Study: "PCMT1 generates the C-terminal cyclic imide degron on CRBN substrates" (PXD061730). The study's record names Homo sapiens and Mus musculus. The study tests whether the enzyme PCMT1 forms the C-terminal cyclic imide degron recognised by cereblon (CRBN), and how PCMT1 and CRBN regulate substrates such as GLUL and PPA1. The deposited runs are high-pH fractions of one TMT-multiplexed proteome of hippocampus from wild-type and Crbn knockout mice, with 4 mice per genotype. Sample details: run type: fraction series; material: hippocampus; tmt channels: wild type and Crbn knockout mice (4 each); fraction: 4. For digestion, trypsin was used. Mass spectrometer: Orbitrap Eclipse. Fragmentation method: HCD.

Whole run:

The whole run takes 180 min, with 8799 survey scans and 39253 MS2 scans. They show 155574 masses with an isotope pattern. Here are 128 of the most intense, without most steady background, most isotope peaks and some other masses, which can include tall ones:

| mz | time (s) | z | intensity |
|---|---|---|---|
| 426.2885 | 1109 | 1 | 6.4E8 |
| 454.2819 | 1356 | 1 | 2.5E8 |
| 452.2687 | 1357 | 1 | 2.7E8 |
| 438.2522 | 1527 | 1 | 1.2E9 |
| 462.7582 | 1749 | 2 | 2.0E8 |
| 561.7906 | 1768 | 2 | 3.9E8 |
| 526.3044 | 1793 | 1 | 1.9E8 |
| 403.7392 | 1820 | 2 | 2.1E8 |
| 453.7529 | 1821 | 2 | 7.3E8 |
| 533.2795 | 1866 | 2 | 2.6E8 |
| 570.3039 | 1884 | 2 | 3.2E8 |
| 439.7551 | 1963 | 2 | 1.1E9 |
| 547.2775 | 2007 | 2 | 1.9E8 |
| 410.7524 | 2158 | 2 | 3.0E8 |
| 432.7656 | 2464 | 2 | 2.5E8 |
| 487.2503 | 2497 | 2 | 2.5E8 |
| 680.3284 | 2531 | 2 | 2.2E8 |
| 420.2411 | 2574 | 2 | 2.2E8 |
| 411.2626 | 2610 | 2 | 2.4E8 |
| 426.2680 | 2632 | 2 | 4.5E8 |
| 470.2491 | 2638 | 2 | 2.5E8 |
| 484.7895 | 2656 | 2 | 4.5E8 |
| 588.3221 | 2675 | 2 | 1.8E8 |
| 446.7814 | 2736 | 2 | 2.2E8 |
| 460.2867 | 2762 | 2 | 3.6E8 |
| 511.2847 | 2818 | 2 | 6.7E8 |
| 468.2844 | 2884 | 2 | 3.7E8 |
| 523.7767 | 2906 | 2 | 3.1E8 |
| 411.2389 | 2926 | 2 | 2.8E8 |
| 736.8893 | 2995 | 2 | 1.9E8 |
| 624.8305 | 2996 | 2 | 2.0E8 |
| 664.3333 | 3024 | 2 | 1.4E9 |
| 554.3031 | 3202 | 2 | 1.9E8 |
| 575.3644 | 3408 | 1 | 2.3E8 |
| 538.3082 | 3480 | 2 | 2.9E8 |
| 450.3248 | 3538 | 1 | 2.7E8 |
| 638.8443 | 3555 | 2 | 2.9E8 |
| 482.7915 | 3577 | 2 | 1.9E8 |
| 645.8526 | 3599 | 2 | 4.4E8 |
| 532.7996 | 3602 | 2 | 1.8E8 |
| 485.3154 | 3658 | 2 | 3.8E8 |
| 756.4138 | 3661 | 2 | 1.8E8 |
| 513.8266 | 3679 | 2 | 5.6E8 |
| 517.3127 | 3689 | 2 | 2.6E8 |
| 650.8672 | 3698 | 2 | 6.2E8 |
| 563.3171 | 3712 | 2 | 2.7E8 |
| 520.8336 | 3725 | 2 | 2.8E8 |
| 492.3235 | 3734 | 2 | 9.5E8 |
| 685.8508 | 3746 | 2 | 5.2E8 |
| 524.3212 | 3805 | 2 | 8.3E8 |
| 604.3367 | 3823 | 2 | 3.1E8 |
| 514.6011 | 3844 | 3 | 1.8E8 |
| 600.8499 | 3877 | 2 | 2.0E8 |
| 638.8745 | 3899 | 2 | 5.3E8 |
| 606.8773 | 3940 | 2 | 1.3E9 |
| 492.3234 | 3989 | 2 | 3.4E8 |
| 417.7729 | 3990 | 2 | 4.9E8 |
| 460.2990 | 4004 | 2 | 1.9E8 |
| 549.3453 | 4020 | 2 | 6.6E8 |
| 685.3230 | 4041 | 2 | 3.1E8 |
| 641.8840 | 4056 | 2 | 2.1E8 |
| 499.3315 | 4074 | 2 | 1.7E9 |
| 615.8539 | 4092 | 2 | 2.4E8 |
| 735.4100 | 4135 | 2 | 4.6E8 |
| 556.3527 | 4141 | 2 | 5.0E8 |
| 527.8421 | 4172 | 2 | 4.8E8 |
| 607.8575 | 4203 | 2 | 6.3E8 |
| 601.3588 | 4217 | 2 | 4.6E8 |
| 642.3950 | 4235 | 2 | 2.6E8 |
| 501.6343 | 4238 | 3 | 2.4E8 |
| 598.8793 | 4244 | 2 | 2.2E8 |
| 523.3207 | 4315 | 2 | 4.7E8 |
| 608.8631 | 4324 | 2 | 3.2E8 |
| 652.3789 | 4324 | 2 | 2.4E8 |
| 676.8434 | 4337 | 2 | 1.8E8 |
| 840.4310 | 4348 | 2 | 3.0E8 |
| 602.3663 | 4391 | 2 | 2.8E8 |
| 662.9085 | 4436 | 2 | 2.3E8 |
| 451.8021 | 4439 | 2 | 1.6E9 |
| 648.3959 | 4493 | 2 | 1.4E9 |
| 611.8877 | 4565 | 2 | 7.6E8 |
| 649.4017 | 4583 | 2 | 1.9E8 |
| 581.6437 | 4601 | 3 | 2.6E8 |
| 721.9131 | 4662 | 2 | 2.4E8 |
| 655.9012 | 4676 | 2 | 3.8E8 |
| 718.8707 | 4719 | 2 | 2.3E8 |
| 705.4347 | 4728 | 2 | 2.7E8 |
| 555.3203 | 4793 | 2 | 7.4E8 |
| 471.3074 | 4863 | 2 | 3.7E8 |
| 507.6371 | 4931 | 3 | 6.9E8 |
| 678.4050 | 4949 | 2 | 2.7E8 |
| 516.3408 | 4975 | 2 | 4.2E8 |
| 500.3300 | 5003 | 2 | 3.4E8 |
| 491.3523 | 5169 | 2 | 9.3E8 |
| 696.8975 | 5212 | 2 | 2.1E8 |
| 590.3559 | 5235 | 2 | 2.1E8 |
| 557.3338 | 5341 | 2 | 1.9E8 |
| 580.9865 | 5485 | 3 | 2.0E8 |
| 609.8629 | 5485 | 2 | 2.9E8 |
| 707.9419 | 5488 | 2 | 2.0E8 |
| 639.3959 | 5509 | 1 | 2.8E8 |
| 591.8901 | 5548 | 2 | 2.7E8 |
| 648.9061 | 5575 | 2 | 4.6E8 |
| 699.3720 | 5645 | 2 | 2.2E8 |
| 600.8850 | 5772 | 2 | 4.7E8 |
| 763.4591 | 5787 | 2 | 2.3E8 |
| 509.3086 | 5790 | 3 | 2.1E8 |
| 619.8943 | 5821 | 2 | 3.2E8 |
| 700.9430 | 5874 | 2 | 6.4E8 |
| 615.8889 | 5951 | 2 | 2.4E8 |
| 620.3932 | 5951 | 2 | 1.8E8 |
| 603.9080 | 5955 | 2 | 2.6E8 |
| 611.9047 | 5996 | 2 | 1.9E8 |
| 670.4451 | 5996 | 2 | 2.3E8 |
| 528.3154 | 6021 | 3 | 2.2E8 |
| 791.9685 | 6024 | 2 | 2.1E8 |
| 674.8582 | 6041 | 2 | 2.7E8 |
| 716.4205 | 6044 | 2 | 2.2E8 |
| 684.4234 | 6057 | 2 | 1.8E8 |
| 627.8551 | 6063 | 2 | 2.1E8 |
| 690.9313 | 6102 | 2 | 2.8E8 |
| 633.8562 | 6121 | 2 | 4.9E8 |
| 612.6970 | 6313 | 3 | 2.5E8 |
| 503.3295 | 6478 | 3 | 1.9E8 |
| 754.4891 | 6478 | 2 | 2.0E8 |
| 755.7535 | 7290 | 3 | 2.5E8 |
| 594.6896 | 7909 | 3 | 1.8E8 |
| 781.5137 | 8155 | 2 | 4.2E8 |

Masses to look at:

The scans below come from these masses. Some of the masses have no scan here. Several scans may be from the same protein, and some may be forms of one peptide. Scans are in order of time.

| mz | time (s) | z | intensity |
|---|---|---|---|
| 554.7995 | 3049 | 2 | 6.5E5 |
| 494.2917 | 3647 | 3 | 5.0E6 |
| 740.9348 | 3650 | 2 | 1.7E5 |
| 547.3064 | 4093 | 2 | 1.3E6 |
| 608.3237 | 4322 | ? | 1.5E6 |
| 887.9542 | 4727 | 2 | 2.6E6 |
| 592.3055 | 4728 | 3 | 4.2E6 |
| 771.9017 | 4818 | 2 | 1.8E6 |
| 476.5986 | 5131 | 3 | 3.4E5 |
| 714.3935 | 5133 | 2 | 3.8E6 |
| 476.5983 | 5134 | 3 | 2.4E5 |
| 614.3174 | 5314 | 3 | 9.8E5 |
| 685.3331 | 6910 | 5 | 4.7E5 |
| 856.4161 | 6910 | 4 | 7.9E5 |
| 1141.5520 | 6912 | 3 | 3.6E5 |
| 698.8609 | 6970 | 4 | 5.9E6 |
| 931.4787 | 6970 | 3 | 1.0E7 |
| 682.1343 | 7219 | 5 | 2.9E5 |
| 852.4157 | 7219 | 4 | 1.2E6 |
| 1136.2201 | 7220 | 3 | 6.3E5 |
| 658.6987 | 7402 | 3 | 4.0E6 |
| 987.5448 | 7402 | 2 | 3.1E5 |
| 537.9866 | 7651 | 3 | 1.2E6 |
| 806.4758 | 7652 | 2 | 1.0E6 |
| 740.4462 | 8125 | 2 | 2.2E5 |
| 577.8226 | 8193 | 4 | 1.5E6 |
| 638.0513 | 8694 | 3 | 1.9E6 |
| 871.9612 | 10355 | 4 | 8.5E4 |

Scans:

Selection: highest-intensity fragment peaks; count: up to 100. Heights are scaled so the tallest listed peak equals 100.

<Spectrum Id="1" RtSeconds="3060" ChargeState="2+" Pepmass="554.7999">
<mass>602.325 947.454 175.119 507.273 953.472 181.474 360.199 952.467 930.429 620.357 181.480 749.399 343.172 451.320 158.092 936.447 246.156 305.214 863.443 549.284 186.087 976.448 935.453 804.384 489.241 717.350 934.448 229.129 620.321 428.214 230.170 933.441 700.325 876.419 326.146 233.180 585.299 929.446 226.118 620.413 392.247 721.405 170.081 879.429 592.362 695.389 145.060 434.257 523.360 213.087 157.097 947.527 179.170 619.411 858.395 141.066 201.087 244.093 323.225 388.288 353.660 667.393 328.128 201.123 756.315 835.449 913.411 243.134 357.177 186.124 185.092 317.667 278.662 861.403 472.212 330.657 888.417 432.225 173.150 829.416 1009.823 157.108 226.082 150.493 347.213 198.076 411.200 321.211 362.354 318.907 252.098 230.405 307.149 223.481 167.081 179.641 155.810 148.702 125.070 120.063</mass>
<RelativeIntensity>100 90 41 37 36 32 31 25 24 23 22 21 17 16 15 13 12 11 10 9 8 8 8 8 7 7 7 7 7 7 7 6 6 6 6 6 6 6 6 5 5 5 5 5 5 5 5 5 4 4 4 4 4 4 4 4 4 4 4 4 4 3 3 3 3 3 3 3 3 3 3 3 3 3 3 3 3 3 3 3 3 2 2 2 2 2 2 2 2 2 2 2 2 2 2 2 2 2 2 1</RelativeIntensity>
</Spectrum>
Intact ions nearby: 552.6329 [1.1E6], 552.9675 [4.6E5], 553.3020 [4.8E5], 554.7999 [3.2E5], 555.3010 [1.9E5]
Match: (+304.21)-SDLENAR (99%)
Fragment ions: 157.11 (y1-H2O); 158.09 (y1-NH3); 175.12 (y1); 229.13 (y2-NH3); 246.16 (y2); 305.21 (whole tag); 343.17 (y3-NH3); 357.18 (internal LEN); 360.20 (y3); 392.25 (b1); 428.21 (internal LENA); 472.21 (y4-NH3); 489.24 (y4); 507.27 (b2); 585.30 (y5-NH3); 592.36 (a3); 602.33 (y5); 620.36 (b3); 700.33 (y6-NH3); 717.35 (y6); 721.41 (a4); 749.40 (b4); 835.45 (a5); 863.44 (b5)

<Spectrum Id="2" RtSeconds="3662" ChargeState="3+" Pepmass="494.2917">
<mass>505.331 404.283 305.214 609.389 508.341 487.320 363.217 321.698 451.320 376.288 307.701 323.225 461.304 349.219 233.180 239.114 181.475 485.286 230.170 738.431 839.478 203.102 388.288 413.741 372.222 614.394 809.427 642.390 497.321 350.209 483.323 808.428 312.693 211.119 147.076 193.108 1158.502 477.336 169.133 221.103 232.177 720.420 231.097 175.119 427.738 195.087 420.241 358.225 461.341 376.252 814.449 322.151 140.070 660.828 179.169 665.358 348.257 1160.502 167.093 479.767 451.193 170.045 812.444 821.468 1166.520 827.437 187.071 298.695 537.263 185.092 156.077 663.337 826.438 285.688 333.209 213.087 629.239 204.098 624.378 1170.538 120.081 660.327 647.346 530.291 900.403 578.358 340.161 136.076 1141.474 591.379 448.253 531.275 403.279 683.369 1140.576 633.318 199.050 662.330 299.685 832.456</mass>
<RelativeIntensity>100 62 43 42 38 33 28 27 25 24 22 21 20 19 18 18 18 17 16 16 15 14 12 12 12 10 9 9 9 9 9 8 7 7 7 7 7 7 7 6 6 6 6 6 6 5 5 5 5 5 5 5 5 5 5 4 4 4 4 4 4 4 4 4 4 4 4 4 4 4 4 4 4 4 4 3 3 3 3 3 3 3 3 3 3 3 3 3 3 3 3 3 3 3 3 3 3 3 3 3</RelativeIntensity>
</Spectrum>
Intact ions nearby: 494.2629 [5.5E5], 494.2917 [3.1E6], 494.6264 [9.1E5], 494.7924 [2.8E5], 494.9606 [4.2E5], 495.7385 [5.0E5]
Match: (+304.21)-VTHTETGK(+304.21) (99%)
Fragment ions: 203.10 (internal TE-CO); 211.12 (internal TH-CO); 213.09 (internal TE-H2O); 221.10 (internal TH-H2O); 231.10 (internal TE); 239.11 (internal TH); 305.21 (whole tag); 312.69 (b3-H2O^2); 321.70 (b3^2); 322.15 (internal THT-H2O); 340.16 (internal THT); 363.22 (b4-H2O^2); 372.22 (b4^2); 376.29 (a1); 404.28 (b1); 420.24 (y5^2); 427.74 (b5-H2O^2); 451.32 (y1); 477.34 (a2); 479.77 (y6-H2O^2); 487.32 (b2-H2O); 505.33 (b2); 508.34 (y2); 530.29 (y7-H2O^2); 591.38 (y3-H2O); 609.39 (y3); 614.39 (a3); 624.38 (b3-H2O); 642.39 (b3); 720.42 (y4-H2O); 738.43 (y4); 821.47 (y5-H2O); 839.48 (y5)

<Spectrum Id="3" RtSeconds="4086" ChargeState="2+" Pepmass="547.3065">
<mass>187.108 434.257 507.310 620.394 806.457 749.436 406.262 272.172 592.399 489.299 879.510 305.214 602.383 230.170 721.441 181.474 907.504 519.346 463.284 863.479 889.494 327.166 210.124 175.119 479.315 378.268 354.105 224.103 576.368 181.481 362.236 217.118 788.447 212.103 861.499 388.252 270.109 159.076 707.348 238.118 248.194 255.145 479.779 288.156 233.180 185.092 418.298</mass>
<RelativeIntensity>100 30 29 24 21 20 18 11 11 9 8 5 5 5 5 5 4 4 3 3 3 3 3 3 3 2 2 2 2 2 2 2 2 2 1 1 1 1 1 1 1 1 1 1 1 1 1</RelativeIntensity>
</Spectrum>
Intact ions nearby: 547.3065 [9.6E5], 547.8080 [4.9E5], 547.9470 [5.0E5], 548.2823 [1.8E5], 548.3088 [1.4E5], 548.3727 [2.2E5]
Match: (+304.21)-TTLEGTPA (99%)
Fragment ions: 159.08 (internal GT); 187.11 (y2); 288.16 (y3); 305.21 (whole tag); 327.17 (y4-H2O); 378.27 (a1); 406.26 (b1); 479.32 (a2); 489.30 (b2-H2O); 507.31 (b2); 592.40 (a3); 602.38 (b3-H2O); 620.39 (b3); 721.44 (a4); 749.44 (b4); 788.45 (b5-H2O); 806.46 (b5); 879.51 (a6); 889.49 (b6-H2O); 907.50 (b6)

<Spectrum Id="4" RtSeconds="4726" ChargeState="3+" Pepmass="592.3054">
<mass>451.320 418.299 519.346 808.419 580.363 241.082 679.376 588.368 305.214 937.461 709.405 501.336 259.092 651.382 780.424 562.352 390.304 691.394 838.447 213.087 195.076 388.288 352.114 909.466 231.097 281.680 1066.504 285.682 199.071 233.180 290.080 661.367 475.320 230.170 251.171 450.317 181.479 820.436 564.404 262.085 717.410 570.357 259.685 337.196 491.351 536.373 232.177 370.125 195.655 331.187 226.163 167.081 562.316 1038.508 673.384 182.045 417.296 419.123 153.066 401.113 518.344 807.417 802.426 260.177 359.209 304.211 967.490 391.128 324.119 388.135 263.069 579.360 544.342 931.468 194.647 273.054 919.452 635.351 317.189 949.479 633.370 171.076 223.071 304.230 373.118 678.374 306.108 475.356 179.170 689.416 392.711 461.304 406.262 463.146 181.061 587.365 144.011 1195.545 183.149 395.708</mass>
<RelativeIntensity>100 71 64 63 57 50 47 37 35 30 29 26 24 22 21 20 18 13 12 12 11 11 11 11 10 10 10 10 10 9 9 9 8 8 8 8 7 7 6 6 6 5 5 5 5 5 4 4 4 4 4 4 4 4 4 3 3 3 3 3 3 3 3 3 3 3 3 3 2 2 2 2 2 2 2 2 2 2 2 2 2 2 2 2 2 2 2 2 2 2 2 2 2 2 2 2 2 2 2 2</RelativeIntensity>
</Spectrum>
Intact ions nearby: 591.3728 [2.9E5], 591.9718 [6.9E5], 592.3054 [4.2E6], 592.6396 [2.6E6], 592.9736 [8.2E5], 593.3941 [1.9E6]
Match: (+304.21)-LTC(+57.02)EEEEEK(+304.21) (99%)
Fragment ions: 226.16 (y1^2); 231.10 (internal EE-CO); 241.08 (internal EE-H2O); 259.09 (internal EE); 262.09 (internal TC(+57.02)); 281.68 (y2-H2O^2); 290.08 (internal C(+57.02)E); 305.21 (whole tag); 370.13 (internal EEE-H2O); 373.12 (internal TC(+57.02)E-H2O); 388.14 (internal EEE); 390.30 (a1); 391.13 (internal TC(+57.02)E); 401.11 (internal C(+57.02)EE-H2O); 418.30 (b1); 419.12 (internal C(+57.02)EE); 451.32 (y1); 491.35 (a2); 501.34 (b2-H2O); 519.35 (b2); 562.35 (y2-H2O); 580.36 (y2); 651.38 (a3); 661.37 (b3-H2O); 679.38 (b3); 691.39 (y3-H2O); 709.41 (y3); 780.42 (a4); 808.42 (b4); 820.44 (y4-H2O); 838.45 (y4); 909.47 (a5); 919.45 (b5-H2O); 937.46 (b5); 949.48 (y5-H2O); 967.49 (y5); 1038.51 (a6); 1066.50 (b6); 1195.55 (b7)

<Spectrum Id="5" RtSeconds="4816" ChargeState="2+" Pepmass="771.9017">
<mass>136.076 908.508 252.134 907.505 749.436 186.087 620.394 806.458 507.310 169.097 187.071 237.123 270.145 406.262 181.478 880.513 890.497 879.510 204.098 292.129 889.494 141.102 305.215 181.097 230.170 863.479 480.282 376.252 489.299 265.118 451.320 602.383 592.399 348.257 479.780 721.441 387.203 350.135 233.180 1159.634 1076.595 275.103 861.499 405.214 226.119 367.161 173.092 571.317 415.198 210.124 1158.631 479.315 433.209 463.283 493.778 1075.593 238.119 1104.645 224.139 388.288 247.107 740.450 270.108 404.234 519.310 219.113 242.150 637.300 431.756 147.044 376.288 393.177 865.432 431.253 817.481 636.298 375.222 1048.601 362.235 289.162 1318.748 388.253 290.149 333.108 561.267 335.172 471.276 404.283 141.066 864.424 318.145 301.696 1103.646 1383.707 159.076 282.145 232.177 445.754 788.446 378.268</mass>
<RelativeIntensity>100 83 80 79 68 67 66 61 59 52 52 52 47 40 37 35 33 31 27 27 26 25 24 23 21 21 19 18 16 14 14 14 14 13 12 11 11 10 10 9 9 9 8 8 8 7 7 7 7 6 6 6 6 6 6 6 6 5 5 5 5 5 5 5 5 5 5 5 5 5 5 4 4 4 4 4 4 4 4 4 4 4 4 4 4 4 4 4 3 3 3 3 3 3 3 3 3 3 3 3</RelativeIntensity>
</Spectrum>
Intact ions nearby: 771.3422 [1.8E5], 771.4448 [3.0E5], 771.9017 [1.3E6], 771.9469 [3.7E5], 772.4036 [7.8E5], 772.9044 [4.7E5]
Relative to scan 3, the neutral mass is about 449.19 Da heavier. The peaks in common include that scan's b1, b2, b3, b4, b5 and b6. Moved by the same mass: scan 3's y2 to 636.30 (y6 here).
Match: (+304.21)-TTLEGTPATYQG (99%)
Fragment ions: 136.08 (imm. Y); 186.09 (y2-H2O); 187.07 (y2-NH3); 204.10 (y2); 252.13 (internal TPA-H2O); 270.15 (internal TPA); 305.22 (whole tag); 350.14 (y3-NH3); 367.16 (y3); 378.27 (a1); 393.18 (internal TYQ); 406.26 (b1); 433.21 (internal PATY); 479.32 (a2); 489.30 (b2-H2O); 507.31 (b2); 561.27 (internal PATYQ); 592.40 (a3); 602.38 (b3-H2O); 620.39 (b3); 636.30 (y6); 721.44 (a4); 749.44 (b4); 788.45 (b5-H2O); 806.46 (b5); 879.51 (a6); 880.51 (a6 M+1); 889.49 (b6-H2O); 907.51 (b6); 908.51 (b6 M+1); 1075.59 (b8); 1158.63 (b9-H2O)

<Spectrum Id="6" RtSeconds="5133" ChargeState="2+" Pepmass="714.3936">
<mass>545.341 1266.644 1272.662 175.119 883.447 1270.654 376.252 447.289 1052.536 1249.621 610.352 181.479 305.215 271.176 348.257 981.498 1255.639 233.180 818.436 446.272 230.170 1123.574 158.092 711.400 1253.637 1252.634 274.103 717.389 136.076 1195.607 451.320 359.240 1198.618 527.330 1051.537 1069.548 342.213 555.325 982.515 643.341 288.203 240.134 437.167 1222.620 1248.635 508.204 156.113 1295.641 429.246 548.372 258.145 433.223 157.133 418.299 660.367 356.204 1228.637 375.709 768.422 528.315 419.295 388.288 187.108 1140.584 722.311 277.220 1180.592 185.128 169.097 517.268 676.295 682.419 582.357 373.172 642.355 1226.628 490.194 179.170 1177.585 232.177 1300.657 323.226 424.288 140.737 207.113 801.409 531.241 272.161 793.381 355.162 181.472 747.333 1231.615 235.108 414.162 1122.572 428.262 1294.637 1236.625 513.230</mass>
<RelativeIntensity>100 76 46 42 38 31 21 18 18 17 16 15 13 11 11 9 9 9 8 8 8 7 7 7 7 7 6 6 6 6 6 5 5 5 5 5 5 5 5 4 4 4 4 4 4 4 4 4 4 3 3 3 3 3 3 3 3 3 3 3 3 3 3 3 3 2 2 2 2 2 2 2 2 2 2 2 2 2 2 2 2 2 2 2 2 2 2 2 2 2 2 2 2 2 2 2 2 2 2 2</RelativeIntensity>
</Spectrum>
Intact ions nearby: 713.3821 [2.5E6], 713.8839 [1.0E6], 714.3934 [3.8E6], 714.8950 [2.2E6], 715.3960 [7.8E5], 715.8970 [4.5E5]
Match: (+304.21)-AAYTGDVSALR (99%)
Fragment ions: 136.08 (imm. Y); 157.13 (internal AL-CO); 158.09 (y1-NH3); 169.10 (internal VS-H2O); 175.12 (y1); 185.13 (internal AL); 187.11 (internal VS); 207.11 (internal AY-CO); 235.11 (internal AY); 240.13 (internal VSA-H2O); 258.15 (internal VSA); 271.18 (y2-NH3); 272.16 (internal SAL); 274.10 (internal TGD); 288.20 (y2); 305.22 (whole tag); 342.21 (y3-NH3); 348.26 (a1); 359.24 (y3); 373.17 (internal TGDV); 376.25 (b1); 419.30 (a2); 428.26 (y4-H2O); 429.25 (y4-NH3); 437.17 (internal YTGD); 446.27 (y4); 447.29 (b2); 527.33 (y5-H2O); 528.32 (y5-NH3); 545.34 (y5); 582.36 (a3); 610.35 (b3); 642.36 (y6-H2O); 643.34 (y6-NH3); 660.37 (y6); 711.40 (b4); 717.39 (y7); 768.42 (b5); 801.41 (y8-NH3); 818.44 (y8); 883.45 (b6); 981.50 (y9); 982.52 (b7); 1051.54 (b8-H2O); 1052.54 (y10); 1069.55 (b8); 1122.57 (b9-H2O); 1140.58 (b9)

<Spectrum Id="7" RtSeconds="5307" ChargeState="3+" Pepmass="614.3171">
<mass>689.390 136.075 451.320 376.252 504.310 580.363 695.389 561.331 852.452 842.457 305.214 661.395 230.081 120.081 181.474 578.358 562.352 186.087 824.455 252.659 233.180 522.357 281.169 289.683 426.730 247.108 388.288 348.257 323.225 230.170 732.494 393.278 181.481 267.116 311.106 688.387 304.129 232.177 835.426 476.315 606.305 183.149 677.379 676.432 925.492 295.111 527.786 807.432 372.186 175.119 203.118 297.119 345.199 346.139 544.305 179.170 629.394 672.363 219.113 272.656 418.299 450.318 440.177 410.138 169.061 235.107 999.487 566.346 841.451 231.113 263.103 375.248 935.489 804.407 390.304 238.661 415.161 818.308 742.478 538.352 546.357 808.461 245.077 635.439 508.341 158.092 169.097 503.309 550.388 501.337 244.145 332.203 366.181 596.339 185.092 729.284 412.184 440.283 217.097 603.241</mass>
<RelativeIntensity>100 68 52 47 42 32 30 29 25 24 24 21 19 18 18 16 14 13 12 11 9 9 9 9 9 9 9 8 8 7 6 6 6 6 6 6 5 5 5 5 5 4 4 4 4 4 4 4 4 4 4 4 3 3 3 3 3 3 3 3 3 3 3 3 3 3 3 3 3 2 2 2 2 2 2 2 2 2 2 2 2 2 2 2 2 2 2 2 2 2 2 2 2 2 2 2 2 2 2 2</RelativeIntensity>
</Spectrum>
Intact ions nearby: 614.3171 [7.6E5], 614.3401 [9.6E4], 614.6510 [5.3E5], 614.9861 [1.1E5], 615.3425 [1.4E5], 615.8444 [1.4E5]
Match: (+304.21)-AQGQYM(+15.99)FDEK(+304.21) (99%)
Fragment ions: 120.08 (imm. F); 136.08 (imm. Y); 158.09 (internal QG-CO); 186.09 (internal QG); 235.11 (internal FD-CO); 245.08 (internal DE); 263.10 (internal FD); 267.12 (internal M(+15.99)F-CO); 295.11 (internal M(+15.99)F); 305.21 (whole tag); 311.11 (internal YM(+15.99)); 348.26 (a1); 376.25 (b1); 410.14 (internal M(+15.99)FD); 451.32 (y1); 476.32 (a2); 504.31 (b2); 544.31 (b3-NH3); 561.33 (b3); 562.35 (y2-H2O); 580.36 (y2); 661.40 (a4); 672.36 (b4-NH3); 677.38 (y3-H2O); 689.39 (b4); 695.39 (y3); 824.46 (a5); 835.43 (b5-NH3); 842.46 (y4); 852.45 (b5); 925.49 (y5-CH4SO); 935.49 (b6-CH4SO); 999.49 (b6)

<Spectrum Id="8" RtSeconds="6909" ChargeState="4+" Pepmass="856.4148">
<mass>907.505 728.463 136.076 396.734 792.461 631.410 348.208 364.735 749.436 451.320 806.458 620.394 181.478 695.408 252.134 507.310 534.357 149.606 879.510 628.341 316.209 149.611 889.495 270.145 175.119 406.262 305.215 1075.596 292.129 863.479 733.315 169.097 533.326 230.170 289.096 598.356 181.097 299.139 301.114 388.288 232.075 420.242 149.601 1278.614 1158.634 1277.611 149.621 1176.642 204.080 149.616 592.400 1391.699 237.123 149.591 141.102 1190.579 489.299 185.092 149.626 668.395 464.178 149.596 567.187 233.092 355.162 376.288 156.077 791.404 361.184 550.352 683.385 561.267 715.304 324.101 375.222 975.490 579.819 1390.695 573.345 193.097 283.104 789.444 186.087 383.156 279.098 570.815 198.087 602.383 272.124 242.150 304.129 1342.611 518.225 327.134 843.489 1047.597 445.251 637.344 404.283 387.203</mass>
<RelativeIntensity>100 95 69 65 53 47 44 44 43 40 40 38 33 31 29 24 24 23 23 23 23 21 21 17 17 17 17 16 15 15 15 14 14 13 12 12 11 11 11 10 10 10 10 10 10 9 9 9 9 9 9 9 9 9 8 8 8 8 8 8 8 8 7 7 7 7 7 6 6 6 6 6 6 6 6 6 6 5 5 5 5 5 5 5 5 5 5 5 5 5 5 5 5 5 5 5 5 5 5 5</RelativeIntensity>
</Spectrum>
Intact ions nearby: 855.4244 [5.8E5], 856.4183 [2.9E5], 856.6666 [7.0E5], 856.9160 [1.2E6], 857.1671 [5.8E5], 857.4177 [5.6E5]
Against scan 5, the neutral mass is about 1879.84 Da heavier. Recurring here: that scan's b1, b2, b3, b4, b5, b6 and b8.
Match: (+304.21)-TTLEGTPATYQGDVYYC(+57.02)AGYDPPM(+15.99)K(+304.21) (98%)
Fragment ions: 136.08 (imm. Y); 141.10 (internal PA-CO); 169.10 (internal PA); 186.09 (internal QG); 204.08 (internal C(+57.02)A-CO); 232.08 (internal C(+57.02)A); 252.13 (internal TPA-H2O); 270.15 (internal TPA); 272.12 (internal GDV); 279.10 (internal YD); 289.10 (internal C(+57.02)AG); 292.13 (internal YQ); 299.14 (internal YY-CO); 301.11 (internal QGD); 305.22 (whole tag); 316.21 (y3-CH4SO^2); 324.10 (internal YC(+57.02)); 327.13 (internal YY); 348.21 (y3^2); 364.74 (y4-CH4SO^2); 396.73 (y4^2); 406.26 (b1); 451.32 (y1); 464.18 (internal YQGD); 489.30 (b2-H2O); 507.31 (b2); 534.36 (y2-CH4SO); 561.27 (internal PATYQ); 592.40 (a3); 598.36 (y2); 602.38 (b3-H2O); 620.39 (b3); 631.41 (y3-CH4SO); 695.41 (y3); 728.46 (y4-CH4SO); 749.44 (b4); 792.46 (y4); 806.46 (b5); 843.49 (y5-CH4SO); 879.51 (a6); 889.50 (b6-H2O); 907.51 (b6); 1047.60 (a8); 1075.60 (b8); 1158.63 (b9-H2O); 1176.64 (b9)

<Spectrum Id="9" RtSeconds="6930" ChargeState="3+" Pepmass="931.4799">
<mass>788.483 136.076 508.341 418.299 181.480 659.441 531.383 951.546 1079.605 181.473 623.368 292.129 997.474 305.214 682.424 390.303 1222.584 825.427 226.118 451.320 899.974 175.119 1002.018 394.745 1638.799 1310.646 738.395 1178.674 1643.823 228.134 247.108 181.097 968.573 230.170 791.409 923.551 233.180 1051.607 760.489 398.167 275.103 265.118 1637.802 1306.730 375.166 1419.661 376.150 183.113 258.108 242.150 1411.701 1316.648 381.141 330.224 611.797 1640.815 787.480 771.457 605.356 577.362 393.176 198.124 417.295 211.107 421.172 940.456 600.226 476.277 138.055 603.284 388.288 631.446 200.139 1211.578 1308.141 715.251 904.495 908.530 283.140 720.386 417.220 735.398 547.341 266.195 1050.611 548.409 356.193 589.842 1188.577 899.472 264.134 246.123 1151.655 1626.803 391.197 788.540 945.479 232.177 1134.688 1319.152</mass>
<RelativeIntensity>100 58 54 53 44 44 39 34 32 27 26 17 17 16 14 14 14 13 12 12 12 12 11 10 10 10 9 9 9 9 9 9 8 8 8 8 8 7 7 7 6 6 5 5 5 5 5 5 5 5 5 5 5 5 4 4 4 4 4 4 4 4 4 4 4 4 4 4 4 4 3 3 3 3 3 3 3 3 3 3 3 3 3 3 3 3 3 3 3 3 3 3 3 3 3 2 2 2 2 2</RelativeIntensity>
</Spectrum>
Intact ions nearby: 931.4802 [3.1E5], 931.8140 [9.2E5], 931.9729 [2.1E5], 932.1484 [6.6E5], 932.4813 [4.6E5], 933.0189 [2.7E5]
Match: (+304.21)-ILQEYQVQYTPQGDSDDGK(+304.21) (99%)
Fragment ions: 136.08 (imm. Y); 198.12 (internal PQ-CO); 200.14 (internal QV-CO); 226.12 (internal PQ); 228.13 (internal QV); 242.15 (internal LQ); 247.11 (internal YT-H2O); 258.11 (internal QE); 264.13 (internal YQ-CO); 265.12 (internal YT); 283.14 (internal PQG); 292.13 (internal YQ); 305.21 (whole tag); 356.19 (internal QVQ); 375.17 (internal QYT-H2O); 390.30 (a1); 391.20 (internal YQV); 393.18 (internal QYT); 398.17 (internal PQGD); 418.30 (b1); 421.17 (internal QEY); 451.32 (y1); 508.34 (y2); 531.38 (b2); 600.23 (internal PQGDSD); 603.28 (y9-NH3^2); 605.36 (y3-H2O); 611.80 (y9^2); 623.37 (y3); 631.45 (a3); 659.44 (b3); 720.39 (y4-H2O); 738.40 (y4); 760.49 (a4); 771.46 (b4-NH3); 788.48 (b4); 825.43 (y5); 923.55 (a5); 940.46 (y6); 951.55 (b5); 997.47 (y7); 1051.61 (a6); 1079.61 (b6); 1178.67 (b7); 1222.58 (y9); 1306.73 (b8)

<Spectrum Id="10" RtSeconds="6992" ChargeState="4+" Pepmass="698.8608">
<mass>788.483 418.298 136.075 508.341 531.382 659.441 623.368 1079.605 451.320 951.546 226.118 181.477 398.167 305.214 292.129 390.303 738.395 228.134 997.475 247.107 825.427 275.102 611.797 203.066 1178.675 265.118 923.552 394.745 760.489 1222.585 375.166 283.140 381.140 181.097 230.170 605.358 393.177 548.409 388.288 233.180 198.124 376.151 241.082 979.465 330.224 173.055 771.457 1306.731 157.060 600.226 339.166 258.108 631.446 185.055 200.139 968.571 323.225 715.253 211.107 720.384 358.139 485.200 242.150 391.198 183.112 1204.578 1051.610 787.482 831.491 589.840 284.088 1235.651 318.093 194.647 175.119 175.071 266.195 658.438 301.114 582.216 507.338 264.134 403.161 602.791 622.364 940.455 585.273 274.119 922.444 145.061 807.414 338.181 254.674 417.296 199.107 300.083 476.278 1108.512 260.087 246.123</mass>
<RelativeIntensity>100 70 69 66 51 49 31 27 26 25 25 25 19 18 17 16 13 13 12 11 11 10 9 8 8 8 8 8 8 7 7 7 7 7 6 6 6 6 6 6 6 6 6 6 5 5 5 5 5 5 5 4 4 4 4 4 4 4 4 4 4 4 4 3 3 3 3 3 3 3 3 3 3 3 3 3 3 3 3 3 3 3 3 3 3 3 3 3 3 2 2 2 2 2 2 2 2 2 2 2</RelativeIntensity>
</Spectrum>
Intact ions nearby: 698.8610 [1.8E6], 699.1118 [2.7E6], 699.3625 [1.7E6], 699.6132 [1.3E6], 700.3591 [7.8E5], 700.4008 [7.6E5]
The same neutral mass as scan 9, at another charge. Recurring here: scan 9's y2, y3, y4, y5, y6, y7, y9 and y9^2.
Match: (+304.21)-ILQEYQVQYTPQGDSDDGK(+304.21) (99%)
Fragment ions: 136.08 (imm. Y); 145.06 (internal GD-CO); 173.06 (internal GD); 175.07 (internal DS-CO); 181.10 (internal TP-H2O); 185.06 (internal DS-H2O); 198.12 (internal PQ-CO); 199.11 (internal TP); 200.14 (internal QV-CO); 203.07 (internal DS); 226.12 (internal PQ); 228.13 (internal QV); 242.15 (internal LQ); 247.11 (internal YT-H2O); 254.67 (y2^2); 258.11 (internal QE); 260.09 (internal GDS); 264.13 (internal YQ-CO); 265.12 (internal YT); 283.14 (internal PQG); 292.13 (internal YQ); 300.08 (internal DSD-H2O); 301.11 (internal QGD); 305.21 (whole tag); 318.09 (internal DSD); 375.17 (internal QYT-H2O); 390.30 (a1); 391.20 (internal YQV); 393.18 (internal QYT); 398.17 (internal PQGD); 418.30 (b1); 451.32 (y1); 485.20 (internal PQGDS); 508.34 (y2); 531.38 (b2); 600.23 (internal PQGDSD); 602.79 (y9-H2O^2); 605.36 (y3-H2O); 611.80 (y9^2); 623.37 (y3); 631.45 (a3); 659.44 (b3); 720.38 (y4-H2O); 738.40 (y4); 760.49 (a4); 771.46 (b4-NH3); 788.48 (b4); 807.41 (y5-H2O); 825.43 (y5); 922.44 (y6-H2O); 923.55 (a5); 940.46 (y6); 951.55 (b5); 979.47 (y7-H2O); 997.48 (y7); 1051.61 (a6); 1079.61 (b6); 1108.51 (y8-NH3); 1178.68 (b7); 1204.58 (y9-H2O); 1222.59 (y9); 1306.73 (b8)

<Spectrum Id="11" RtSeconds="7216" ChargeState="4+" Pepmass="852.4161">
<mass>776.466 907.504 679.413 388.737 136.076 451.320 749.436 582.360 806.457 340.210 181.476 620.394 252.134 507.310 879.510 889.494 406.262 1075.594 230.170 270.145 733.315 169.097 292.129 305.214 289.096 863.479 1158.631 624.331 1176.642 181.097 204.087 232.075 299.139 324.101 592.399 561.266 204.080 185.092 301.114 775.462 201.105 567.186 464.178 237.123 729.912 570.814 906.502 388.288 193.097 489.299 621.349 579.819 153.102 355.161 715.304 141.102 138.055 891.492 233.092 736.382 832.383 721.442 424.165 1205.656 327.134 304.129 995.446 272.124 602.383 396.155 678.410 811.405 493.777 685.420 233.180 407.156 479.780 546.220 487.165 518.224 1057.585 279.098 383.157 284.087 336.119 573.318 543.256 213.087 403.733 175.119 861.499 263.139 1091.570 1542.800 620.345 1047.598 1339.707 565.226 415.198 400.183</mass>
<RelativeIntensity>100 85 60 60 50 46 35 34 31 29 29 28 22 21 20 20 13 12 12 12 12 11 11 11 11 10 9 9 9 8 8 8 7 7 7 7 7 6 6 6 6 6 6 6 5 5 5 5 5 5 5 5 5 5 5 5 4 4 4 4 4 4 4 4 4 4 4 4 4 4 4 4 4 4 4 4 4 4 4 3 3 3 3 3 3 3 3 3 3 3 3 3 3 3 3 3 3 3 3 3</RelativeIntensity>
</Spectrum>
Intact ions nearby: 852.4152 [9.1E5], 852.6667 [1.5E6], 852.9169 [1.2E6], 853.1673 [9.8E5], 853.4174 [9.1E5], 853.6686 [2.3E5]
Compared with scan 8, the neutral mass is about 15.99 Da lighter. Shared peaks include that scan's b2, b3, b4, b5, b6, b8, b9 and y1. Moved by the same mass, divided by the ion's charge: scan 8's y2 to 582.36, y3 to 679.41, y3^2 to 340.21, y4 to 776.47, y4^2 to 388.74.
Match: (+304.21)-TTLEGTPATYQGDVYYC(+57.02)AGYDPPMK(+304.21) (99%)
Fragment ions: 136.08 (imm. Y); 141.10 (internal PA-CO); 169.10 (internal PA); 185.09 (internal DP-CO); 204.08 (internal C(+57.02)A-CO); 213.09 (internal DP); 232.08 (internal C(+57.02)A); 252.13 (internal TPA-H2O); 263.14 (internal VY); 270.15 (internal TPA); 272.12 (internal GDV); 279.10 (internal YD); 289.10 (internal C(+57.02)AG); 292.13 (internal YQ); 299.14 (internal YY-CO); 301.11 (internal QGD); 305.21 (whole tag); 324.10 (internal YC(+57.02)); 327.13 (internal YY); 336.12 (internal GYD); 340.21 (y3^2); 388.74 (y4^2); 400.18 (internal QGDV); 406.26 (b1); 407.16 (internal AGYD); 451.32 (y1); 464.18 (internal YQGD); 487.17 (internal YYC(+57.02)); 489.30 (b2-H2O); 507.31 (b2); 561.27 (internal PATYQ); 582.36 (y2); 592.40 (a3); 602.38 (b3-H2O); 620.39 (b3); 679.41 (y3); 721.44 (a4); 749.44 (b4); 776.47 (y4); 806.46 (b5); 879.51 (a6); 889.49 (b6-H2O); 891.49 (y5); 907.50 (b6); 1047.60 (a8); 1057.59 (b8-H2O); 1075.59 (b8); 1158.63 (b9-H2O); 1176.64 (b9); 1339.71 (b10)

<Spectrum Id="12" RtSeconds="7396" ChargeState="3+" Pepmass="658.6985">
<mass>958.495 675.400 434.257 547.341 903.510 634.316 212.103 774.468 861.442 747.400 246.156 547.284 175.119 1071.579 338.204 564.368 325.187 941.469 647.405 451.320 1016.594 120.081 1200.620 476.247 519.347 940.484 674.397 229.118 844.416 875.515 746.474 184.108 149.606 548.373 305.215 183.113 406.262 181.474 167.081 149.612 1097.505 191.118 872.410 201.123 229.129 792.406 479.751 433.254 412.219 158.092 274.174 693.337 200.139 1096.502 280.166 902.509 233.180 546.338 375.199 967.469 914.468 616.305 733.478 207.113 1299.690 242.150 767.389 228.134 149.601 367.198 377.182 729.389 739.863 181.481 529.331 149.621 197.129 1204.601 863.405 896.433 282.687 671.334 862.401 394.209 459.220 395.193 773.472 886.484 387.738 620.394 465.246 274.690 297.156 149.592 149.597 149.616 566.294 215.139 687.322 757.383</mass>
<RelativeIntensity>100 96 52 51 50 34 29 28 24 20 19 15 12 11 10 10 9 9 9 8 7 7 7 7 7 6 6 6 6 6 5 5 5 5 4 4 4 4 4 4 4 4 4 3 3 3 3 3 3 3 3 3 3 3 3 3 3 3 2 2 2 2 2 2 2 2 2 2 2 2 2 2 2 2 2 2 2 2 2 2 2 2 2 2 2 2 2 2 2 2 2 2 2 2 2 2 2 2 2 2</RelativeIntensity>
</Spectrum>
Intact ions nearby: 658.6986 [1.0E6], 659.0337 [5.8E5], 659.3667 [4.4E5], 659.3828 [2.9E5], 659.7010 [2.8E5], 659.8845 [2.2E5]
Match: (+304.21)-EIQVELPNLSATEAR (99%)
Fragment ions: 158.09 (y1-NH3); 175.12 (y1); 183.11 (internal LS-H2O); 184.11 (internal PN-CO); 200.14 (internal QV-CO); 201.12 (internal LS); 212.10 (internal PN); 228.13 (internal QV); 229.12 (internal VE); 229.13 (y2-NH3); 242.15 (internal IQ); 246.16 (y2); 305.22 (whole tag); 325.19 (internal LPN); 375.20 (y3); 406.26 (a1); 412.22 (internal PNLS); 434.26 (b1); 459.22 (y4-NH3); 476.25 (y4); 479.75 (y9^2); 519.35 (a2); 529.33 (b2-H2O); 547.28 (y5); 547.34 (b2); 616.31 (y6-H2O); 634.32 (y6); 647.41 (a3); 675.40 (b3); 729.39 (y7-H2O); 746.47 (a4); 747.40 (y7); 774.47 (b4); 844.42 (y8-NH3); 861.44 (y8); 875.52 (a5); 886.48 (b5-NH3); 903.51 (b5); 940.48 (y9-H2O); 941.47 (y9-NH3); 958.50 (y9); 1016.59 (b6); 1071.58 (y10); 1200.62 (y11); 1299.69 (y12)

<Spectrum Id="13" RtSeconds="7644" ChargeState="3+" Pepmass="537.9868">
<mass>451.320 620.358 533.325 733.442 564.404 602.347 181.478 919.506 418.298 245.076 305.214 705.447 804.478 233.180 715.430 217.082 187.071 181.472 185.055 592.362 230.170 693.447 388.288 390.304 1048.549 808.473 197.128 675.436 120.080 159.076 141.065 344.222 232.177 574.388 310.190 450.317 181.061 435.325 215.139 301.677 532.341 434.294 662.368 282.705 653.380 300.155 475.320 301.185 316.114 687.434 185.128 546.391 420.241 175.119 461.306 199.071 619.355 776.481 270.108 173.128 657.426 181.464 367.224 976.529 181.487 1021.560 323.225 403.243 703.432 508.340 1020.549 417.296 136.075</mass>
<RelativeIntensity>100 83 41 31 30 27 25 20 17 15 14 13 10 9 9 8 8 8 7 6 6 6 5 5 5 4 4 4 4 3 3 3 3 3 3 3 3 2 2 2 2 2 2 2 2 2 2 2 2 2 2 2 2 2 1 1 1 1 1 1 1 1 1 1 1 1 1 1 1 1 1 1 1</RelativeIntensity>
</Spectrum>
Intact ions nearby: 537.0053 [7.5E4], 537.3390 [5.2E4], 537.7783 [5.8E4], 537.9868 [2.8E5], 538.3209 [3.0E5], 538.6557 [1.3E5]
Match: (+304.21)-LDSLADELK(+304.21) (99%)
Fragment ions: 159.08 (internal AD-CO); 185.13 (internal LA); 187.07 (internal AD); 217.08 (internal DE-CO); 245.08 (internal DE); 282.71 (y2^2); 300.16 (internal LAD); 305.21 (whole tag); 316.11 (internal ADE); 390.30 (a1); 418.30 (b1); 434.29 (y1-NH3); 451.32 (y1); 533.33 (b2); 546.39 (y2-H2O); 564.40 (y2); 592.36 (a3); 602.35 (b3-H2O); 620.36 (b3); 675.44 (y3-H2O); 693.45 (y3); 705.45 (a4); 715.43 (b4-H2O); 733.44 (b4); 776.48 (a5); 804.48 (b5); 808.47 (y4); 919.51 (b6); 1020.55 (a7); 1021.56 (a7 M+1); 1048.55 (b7)

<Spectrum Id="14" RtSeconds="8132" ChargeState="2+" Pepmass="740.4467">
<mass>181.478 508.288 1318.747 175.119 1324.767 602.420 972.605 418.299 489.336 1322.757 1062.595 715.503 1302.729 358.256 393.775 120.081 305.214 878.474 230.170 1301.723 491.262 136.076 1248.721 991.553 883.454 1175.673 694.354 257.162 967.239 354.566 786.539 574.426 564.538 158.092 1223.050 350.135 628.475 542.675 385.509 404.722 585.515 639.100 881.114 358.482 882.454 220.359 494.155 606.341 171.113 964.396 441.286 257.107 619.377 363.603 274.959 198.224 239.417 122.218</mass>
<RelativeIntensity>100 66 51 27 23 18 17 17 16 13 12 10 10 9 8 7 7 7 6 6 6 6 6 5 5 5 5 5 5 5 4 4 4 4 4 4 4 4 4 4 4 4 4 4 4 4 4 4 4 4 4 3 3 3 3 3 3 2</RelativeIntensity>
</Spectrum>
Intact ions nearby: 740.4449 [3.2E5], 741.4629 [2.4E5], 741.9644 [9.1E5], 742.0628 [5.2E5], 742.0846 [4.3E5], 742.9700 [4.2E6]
Match: (+304.21)-LALIAADYAVR (99%)
Fragment ions: 136.08 (imm. Y); 158.09 (y1-NH3); 175.12 (y1); 257.16 (y2-NH3); 305.21 (whole tag); 350.14 (internal ADY); 418.30 (b1); 489.34 (b2); 491.26 (y4-NH3); 508.29 (y4); 574.43 (a3); 602.42 (b3); 694.35 (y6); 715.50 (b4); 786.54 (b5); 878.47 (y8); 972.61 (b7); 991.55 (y9); 1062.60 (y10)

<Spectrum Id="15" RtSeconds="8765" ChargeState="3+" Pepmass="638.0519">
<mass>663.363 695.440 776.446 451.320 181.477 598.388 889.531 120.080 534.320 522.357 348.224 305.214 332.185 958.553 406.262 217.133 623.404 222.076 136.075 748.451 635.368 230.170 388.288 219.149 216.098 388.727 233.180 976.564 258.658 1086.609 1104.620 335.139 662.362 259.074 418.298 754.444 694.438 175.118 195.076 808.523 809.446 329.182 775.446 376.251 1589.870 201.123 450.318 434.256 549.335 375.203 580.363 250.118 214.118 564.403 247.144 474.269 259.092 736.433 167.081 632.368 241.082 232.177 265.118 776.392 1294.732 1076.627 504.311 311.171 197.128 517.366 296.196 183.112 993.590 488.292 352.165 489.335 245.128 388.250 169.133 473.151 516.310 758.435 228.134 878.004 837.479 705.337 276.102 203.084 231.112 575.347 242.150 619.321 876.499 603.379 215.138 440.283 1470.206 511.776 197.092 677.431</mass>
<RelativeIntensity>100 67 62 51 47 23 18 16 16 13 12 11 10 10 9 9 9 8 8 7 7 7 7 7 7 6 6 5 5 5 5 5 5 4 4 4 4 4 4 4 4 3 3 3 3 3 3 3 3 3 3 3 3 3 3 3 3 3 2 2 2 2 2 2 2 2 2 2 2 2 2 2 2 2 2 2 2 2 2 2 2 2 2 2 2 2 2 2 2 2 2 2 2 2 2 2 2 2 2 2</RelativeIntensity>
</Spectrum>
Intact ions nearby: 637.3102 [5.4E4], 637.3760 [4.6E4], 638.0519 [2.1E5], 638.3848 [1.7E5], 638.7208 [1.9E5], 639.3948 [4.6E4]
Match: (+304.21)-TQEILSQLPFK(+304.21) (99%)
Fragment ions: 120.08 (imm. F); 183.11 (internal LS-H2O); 201.12 (internal LS); 216.10 (internal SQ); 217.13 (internal PF-CO); 242.15 (internal QL); 245.13 (internal PF); 305.21 (whole tag); 311.17 (internal LSQ-H2O); 329.18 (internal LSQ); 348.22 (y3^2); 406.26 (b1); 451.32 (y1); 516.31 (b2-H2O); 534.32 (b2); 598.39 (y2); 635.37 (a3); 663.36 (b3); 677.43 (y3-H2O); 695.44 (y3); 748.45 (a4); 758.44 (b4-H2O); 776.45 (b4); 808.52 (y4); 889.53 (b5); 958.55 (b6-H2O); 976.56 (b6); 1076.63 (a7); 1086.61 (b7-H2O); 1104.62 (b7)

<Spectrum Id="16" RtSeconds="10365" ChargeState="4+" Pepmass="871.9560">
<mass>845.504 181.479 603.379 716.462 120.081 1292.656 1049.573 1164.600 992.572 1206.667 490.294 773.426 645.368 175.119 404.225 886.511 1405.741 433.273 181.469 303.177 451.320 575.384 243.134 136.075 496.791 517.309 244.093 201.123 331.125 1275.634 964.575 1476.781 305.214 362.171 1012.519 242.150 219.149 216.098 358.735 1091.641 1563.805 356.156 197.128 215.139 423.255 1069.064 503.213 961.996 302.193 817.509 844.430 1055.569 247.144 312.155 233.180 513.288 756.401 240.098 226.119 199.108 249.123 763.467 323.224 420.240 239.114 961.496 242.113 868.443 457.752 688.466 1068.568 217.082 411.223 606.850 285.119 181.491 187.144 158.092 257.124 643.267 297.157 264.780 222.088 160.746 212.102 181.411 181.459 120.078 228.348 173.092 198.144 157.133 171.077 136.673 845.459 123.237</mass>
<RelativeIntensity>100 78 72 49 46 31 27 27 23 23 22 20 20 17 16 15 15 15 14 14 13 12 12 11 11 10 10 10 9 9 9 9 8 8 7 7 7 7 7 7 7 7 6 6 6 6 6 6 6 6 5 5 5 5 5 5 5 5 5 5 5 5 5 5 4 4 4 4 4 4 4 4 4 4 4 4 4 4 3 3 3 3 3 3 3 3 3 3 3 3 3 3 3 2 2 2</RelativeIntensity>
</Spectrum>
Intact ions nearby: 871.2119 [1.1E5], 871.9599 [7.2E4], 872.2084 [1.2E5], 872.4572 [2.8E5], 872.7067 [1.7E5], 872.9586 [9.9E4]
Match: (+304.21)-QGLLEFVDITATNNTSAIQDYLQQLTGAR (90%)
Fragment ions: 120.08 (imm. F); 136.08 (imm. Y); 158.09 (y1-NH3); 173.09 (internal TA); 175.12 (y1); 187.14 (internal IT-CO); 197.13 (internal IT-H2O); 215.14 (internal IT); 216.10 (internal TN); 219.15 (internal FV-CO); 242.15 (internal IQ); 243.13 (internal LE); 244.09 (internal QD); 247.14 (internal FV); 257.12 (internal QQ); 303.18 (y3); 305.21 (whole tag); 362.17 (internal FVD); 404.23 (y4); 433.27 (b1); 490.29 (b2); 517.31 (y5); 575.38 (a3); 603.38 (b3); 645.37 (y6); 688.47 (a4); 716.46 (b4); 756.40 (y7-NH3); 773.43 (y7); 817.51 (a5); 845.50 (b5); 886.51 (y8); 964.58 (a6); 992.57 (b6); 1049.57 (y9); 1091.64 (b7); 1164.60 (y10); 1206.67 (b8); 1275.63 (y11-NH3); 1292.66 (y11); 1405.74 (y12); 1476.78 (y13); 1563.81 (y14)

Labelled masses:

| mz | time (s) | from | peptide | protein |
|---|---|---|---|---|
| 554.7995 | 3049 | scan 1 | (+304.21)-SDLENAR | Sacs |
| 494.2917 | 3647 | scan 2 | (+304.21)-VTHTETGK(+304.21) | Smarca2 |
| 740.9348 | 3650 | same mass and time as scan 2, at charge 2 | (+304.21)-VTHTETGK(+304.21) | Smarca2 |
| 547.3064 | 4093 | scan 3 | (+304.21)-TTLEGTPA | Hebp1 |
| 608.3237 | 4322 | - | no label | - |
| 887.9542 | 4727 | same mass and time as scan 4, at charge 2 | (+304.21)-LTC(+57.02)EEEEEK(+304.21) | Smarca2 (or a close relative) |
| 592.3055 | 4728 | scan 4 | (+304.21)-LTC(+57.02)EEEEEK(+304.21) | Smarca2 (or a close relative) |
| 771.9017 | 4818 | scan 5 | (+304.21)-TTLEGTPATYQG | Hebp1 |
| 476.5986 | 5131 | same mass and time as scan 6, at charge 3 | (+304.21)-AAYTGDVSALR | Gls |
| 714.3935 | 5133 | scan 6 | (+304.21)-AAYTGDVSALR | Gls |
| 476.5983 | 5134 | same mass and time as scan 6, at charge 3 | (+304.21)-AAYTGDVSALR | Gls |
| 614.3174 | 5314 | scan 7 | (+304.21)-AQGQYM(+15.99)FDEK(+304.21) | Etnppl |
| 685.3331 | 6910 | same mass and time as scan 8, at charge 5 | (+304.21)-TTLEGTPATYQGDVYYC(+57.02)AGYDPPM(+15.99)K(+304.21) | Hebp1 |
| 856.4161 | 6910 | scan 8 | (+304.21)-TTLEGTPATYQGDVYYC(+57.02)AGYDPPM(+15.99)K(+304.21) | Hebp1 |
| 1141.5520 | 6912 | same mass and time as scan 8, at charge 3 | (+304.21)-TTLEGTPATYQGDVYYC(+57.02)AGYDPPM(+15.99)K(+304.21) | Hebp1 |
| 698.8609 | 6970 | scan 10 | (+304.21)-ILQEYQVQYTPQGDSDDGK(+304.21) | Gls |
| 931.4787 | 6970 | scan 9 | (+304.21)-ILQEYQVQYTPQGDSDDGK(+304.21) | Gls |
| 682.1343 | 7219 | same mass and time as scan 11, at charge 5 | (+304.21)-TTLEGTPATYQGDVYYC(+57.02)AGYDPPMK(+304.21) | Hebp1 |
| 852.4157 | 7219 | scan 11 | (+304.21)-TTLEGTPATYQGDVYYC(+57.02)AGYDPPMK(+304.21) | Hebp1 |
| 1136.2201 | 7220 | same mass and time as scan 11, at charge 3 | (+304.21)-TTLEGTPATYQGDVYYC(+57.02)AGYDPPMK(+304.21) | Hebp1 |
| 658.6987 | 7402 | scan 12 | (+304.21)-EIQVELPNLSATEAR | Etnppl |
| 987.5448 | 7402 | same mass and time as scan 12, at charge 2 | (+304.21)-EIQVELPNLSATEAR | Etnppl |
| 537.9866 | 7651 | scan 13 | (+304.21)-LDSLADELK(+304.21) | Sacs |
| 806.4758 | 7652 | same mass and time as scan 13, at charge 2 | (+304.21)-LDSLADELK(+304.21) | Sacs |
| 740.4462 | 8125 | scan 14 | (+304.21)-LALIAADYAVR | Sacs |
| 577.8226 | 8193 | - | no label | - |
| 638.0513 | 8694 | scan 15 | (+304.21)-TQEILSQLPFK(+304.21) | Glrx |
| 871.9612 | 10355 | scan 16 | (+304.21)-QGLLEFVDITATNNTSAIQDYLQQLTGAR | Glrx |

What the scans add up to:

- Scans 1, 13 and 14: 3 peptides of Sacsin (Sacs, Q9JLC8). These scans cover residues 407-415, 3899-3905 and 4486-4496 of its 4582 residues.
- Scans 2 and 4: 2 peptides of SWI/SNF-related matrix-associated actin-dependent regulator of chromatin subfamily A member 2 (Smarca2, Q6DIC0). These scans cover residues 602-609 and 1299-1307 of its 1577 residues. 1 of the peptides could also come from a close relative.
- Scans 3, 5, 8 and 11: 3 peptides of Heme-binding protein 1 (Hebp1, Q9R257). These scans cover residues 153-177 of its 190 residues.
- Scans 6, 9 and 10: 2 peptides of Glutaminase kidney isoform, mitochondrial (Gls, D3Z7P3). These scans cover residues 565-575 and 643-661 of its 674 residues.
- Scans 7 and 12: 2 peptides of Ethanolamine-phosphate phospho-lyase (Etnppl, Q8BWU8). These scans cover residues 36-45 and 461-475 of its 499 residues.
- Scans 15 and 16: 2 peptides of Glutaredoxin-1 (Glrx, Q9QUH0). These scans cover residues 29-68 of its 107 residues.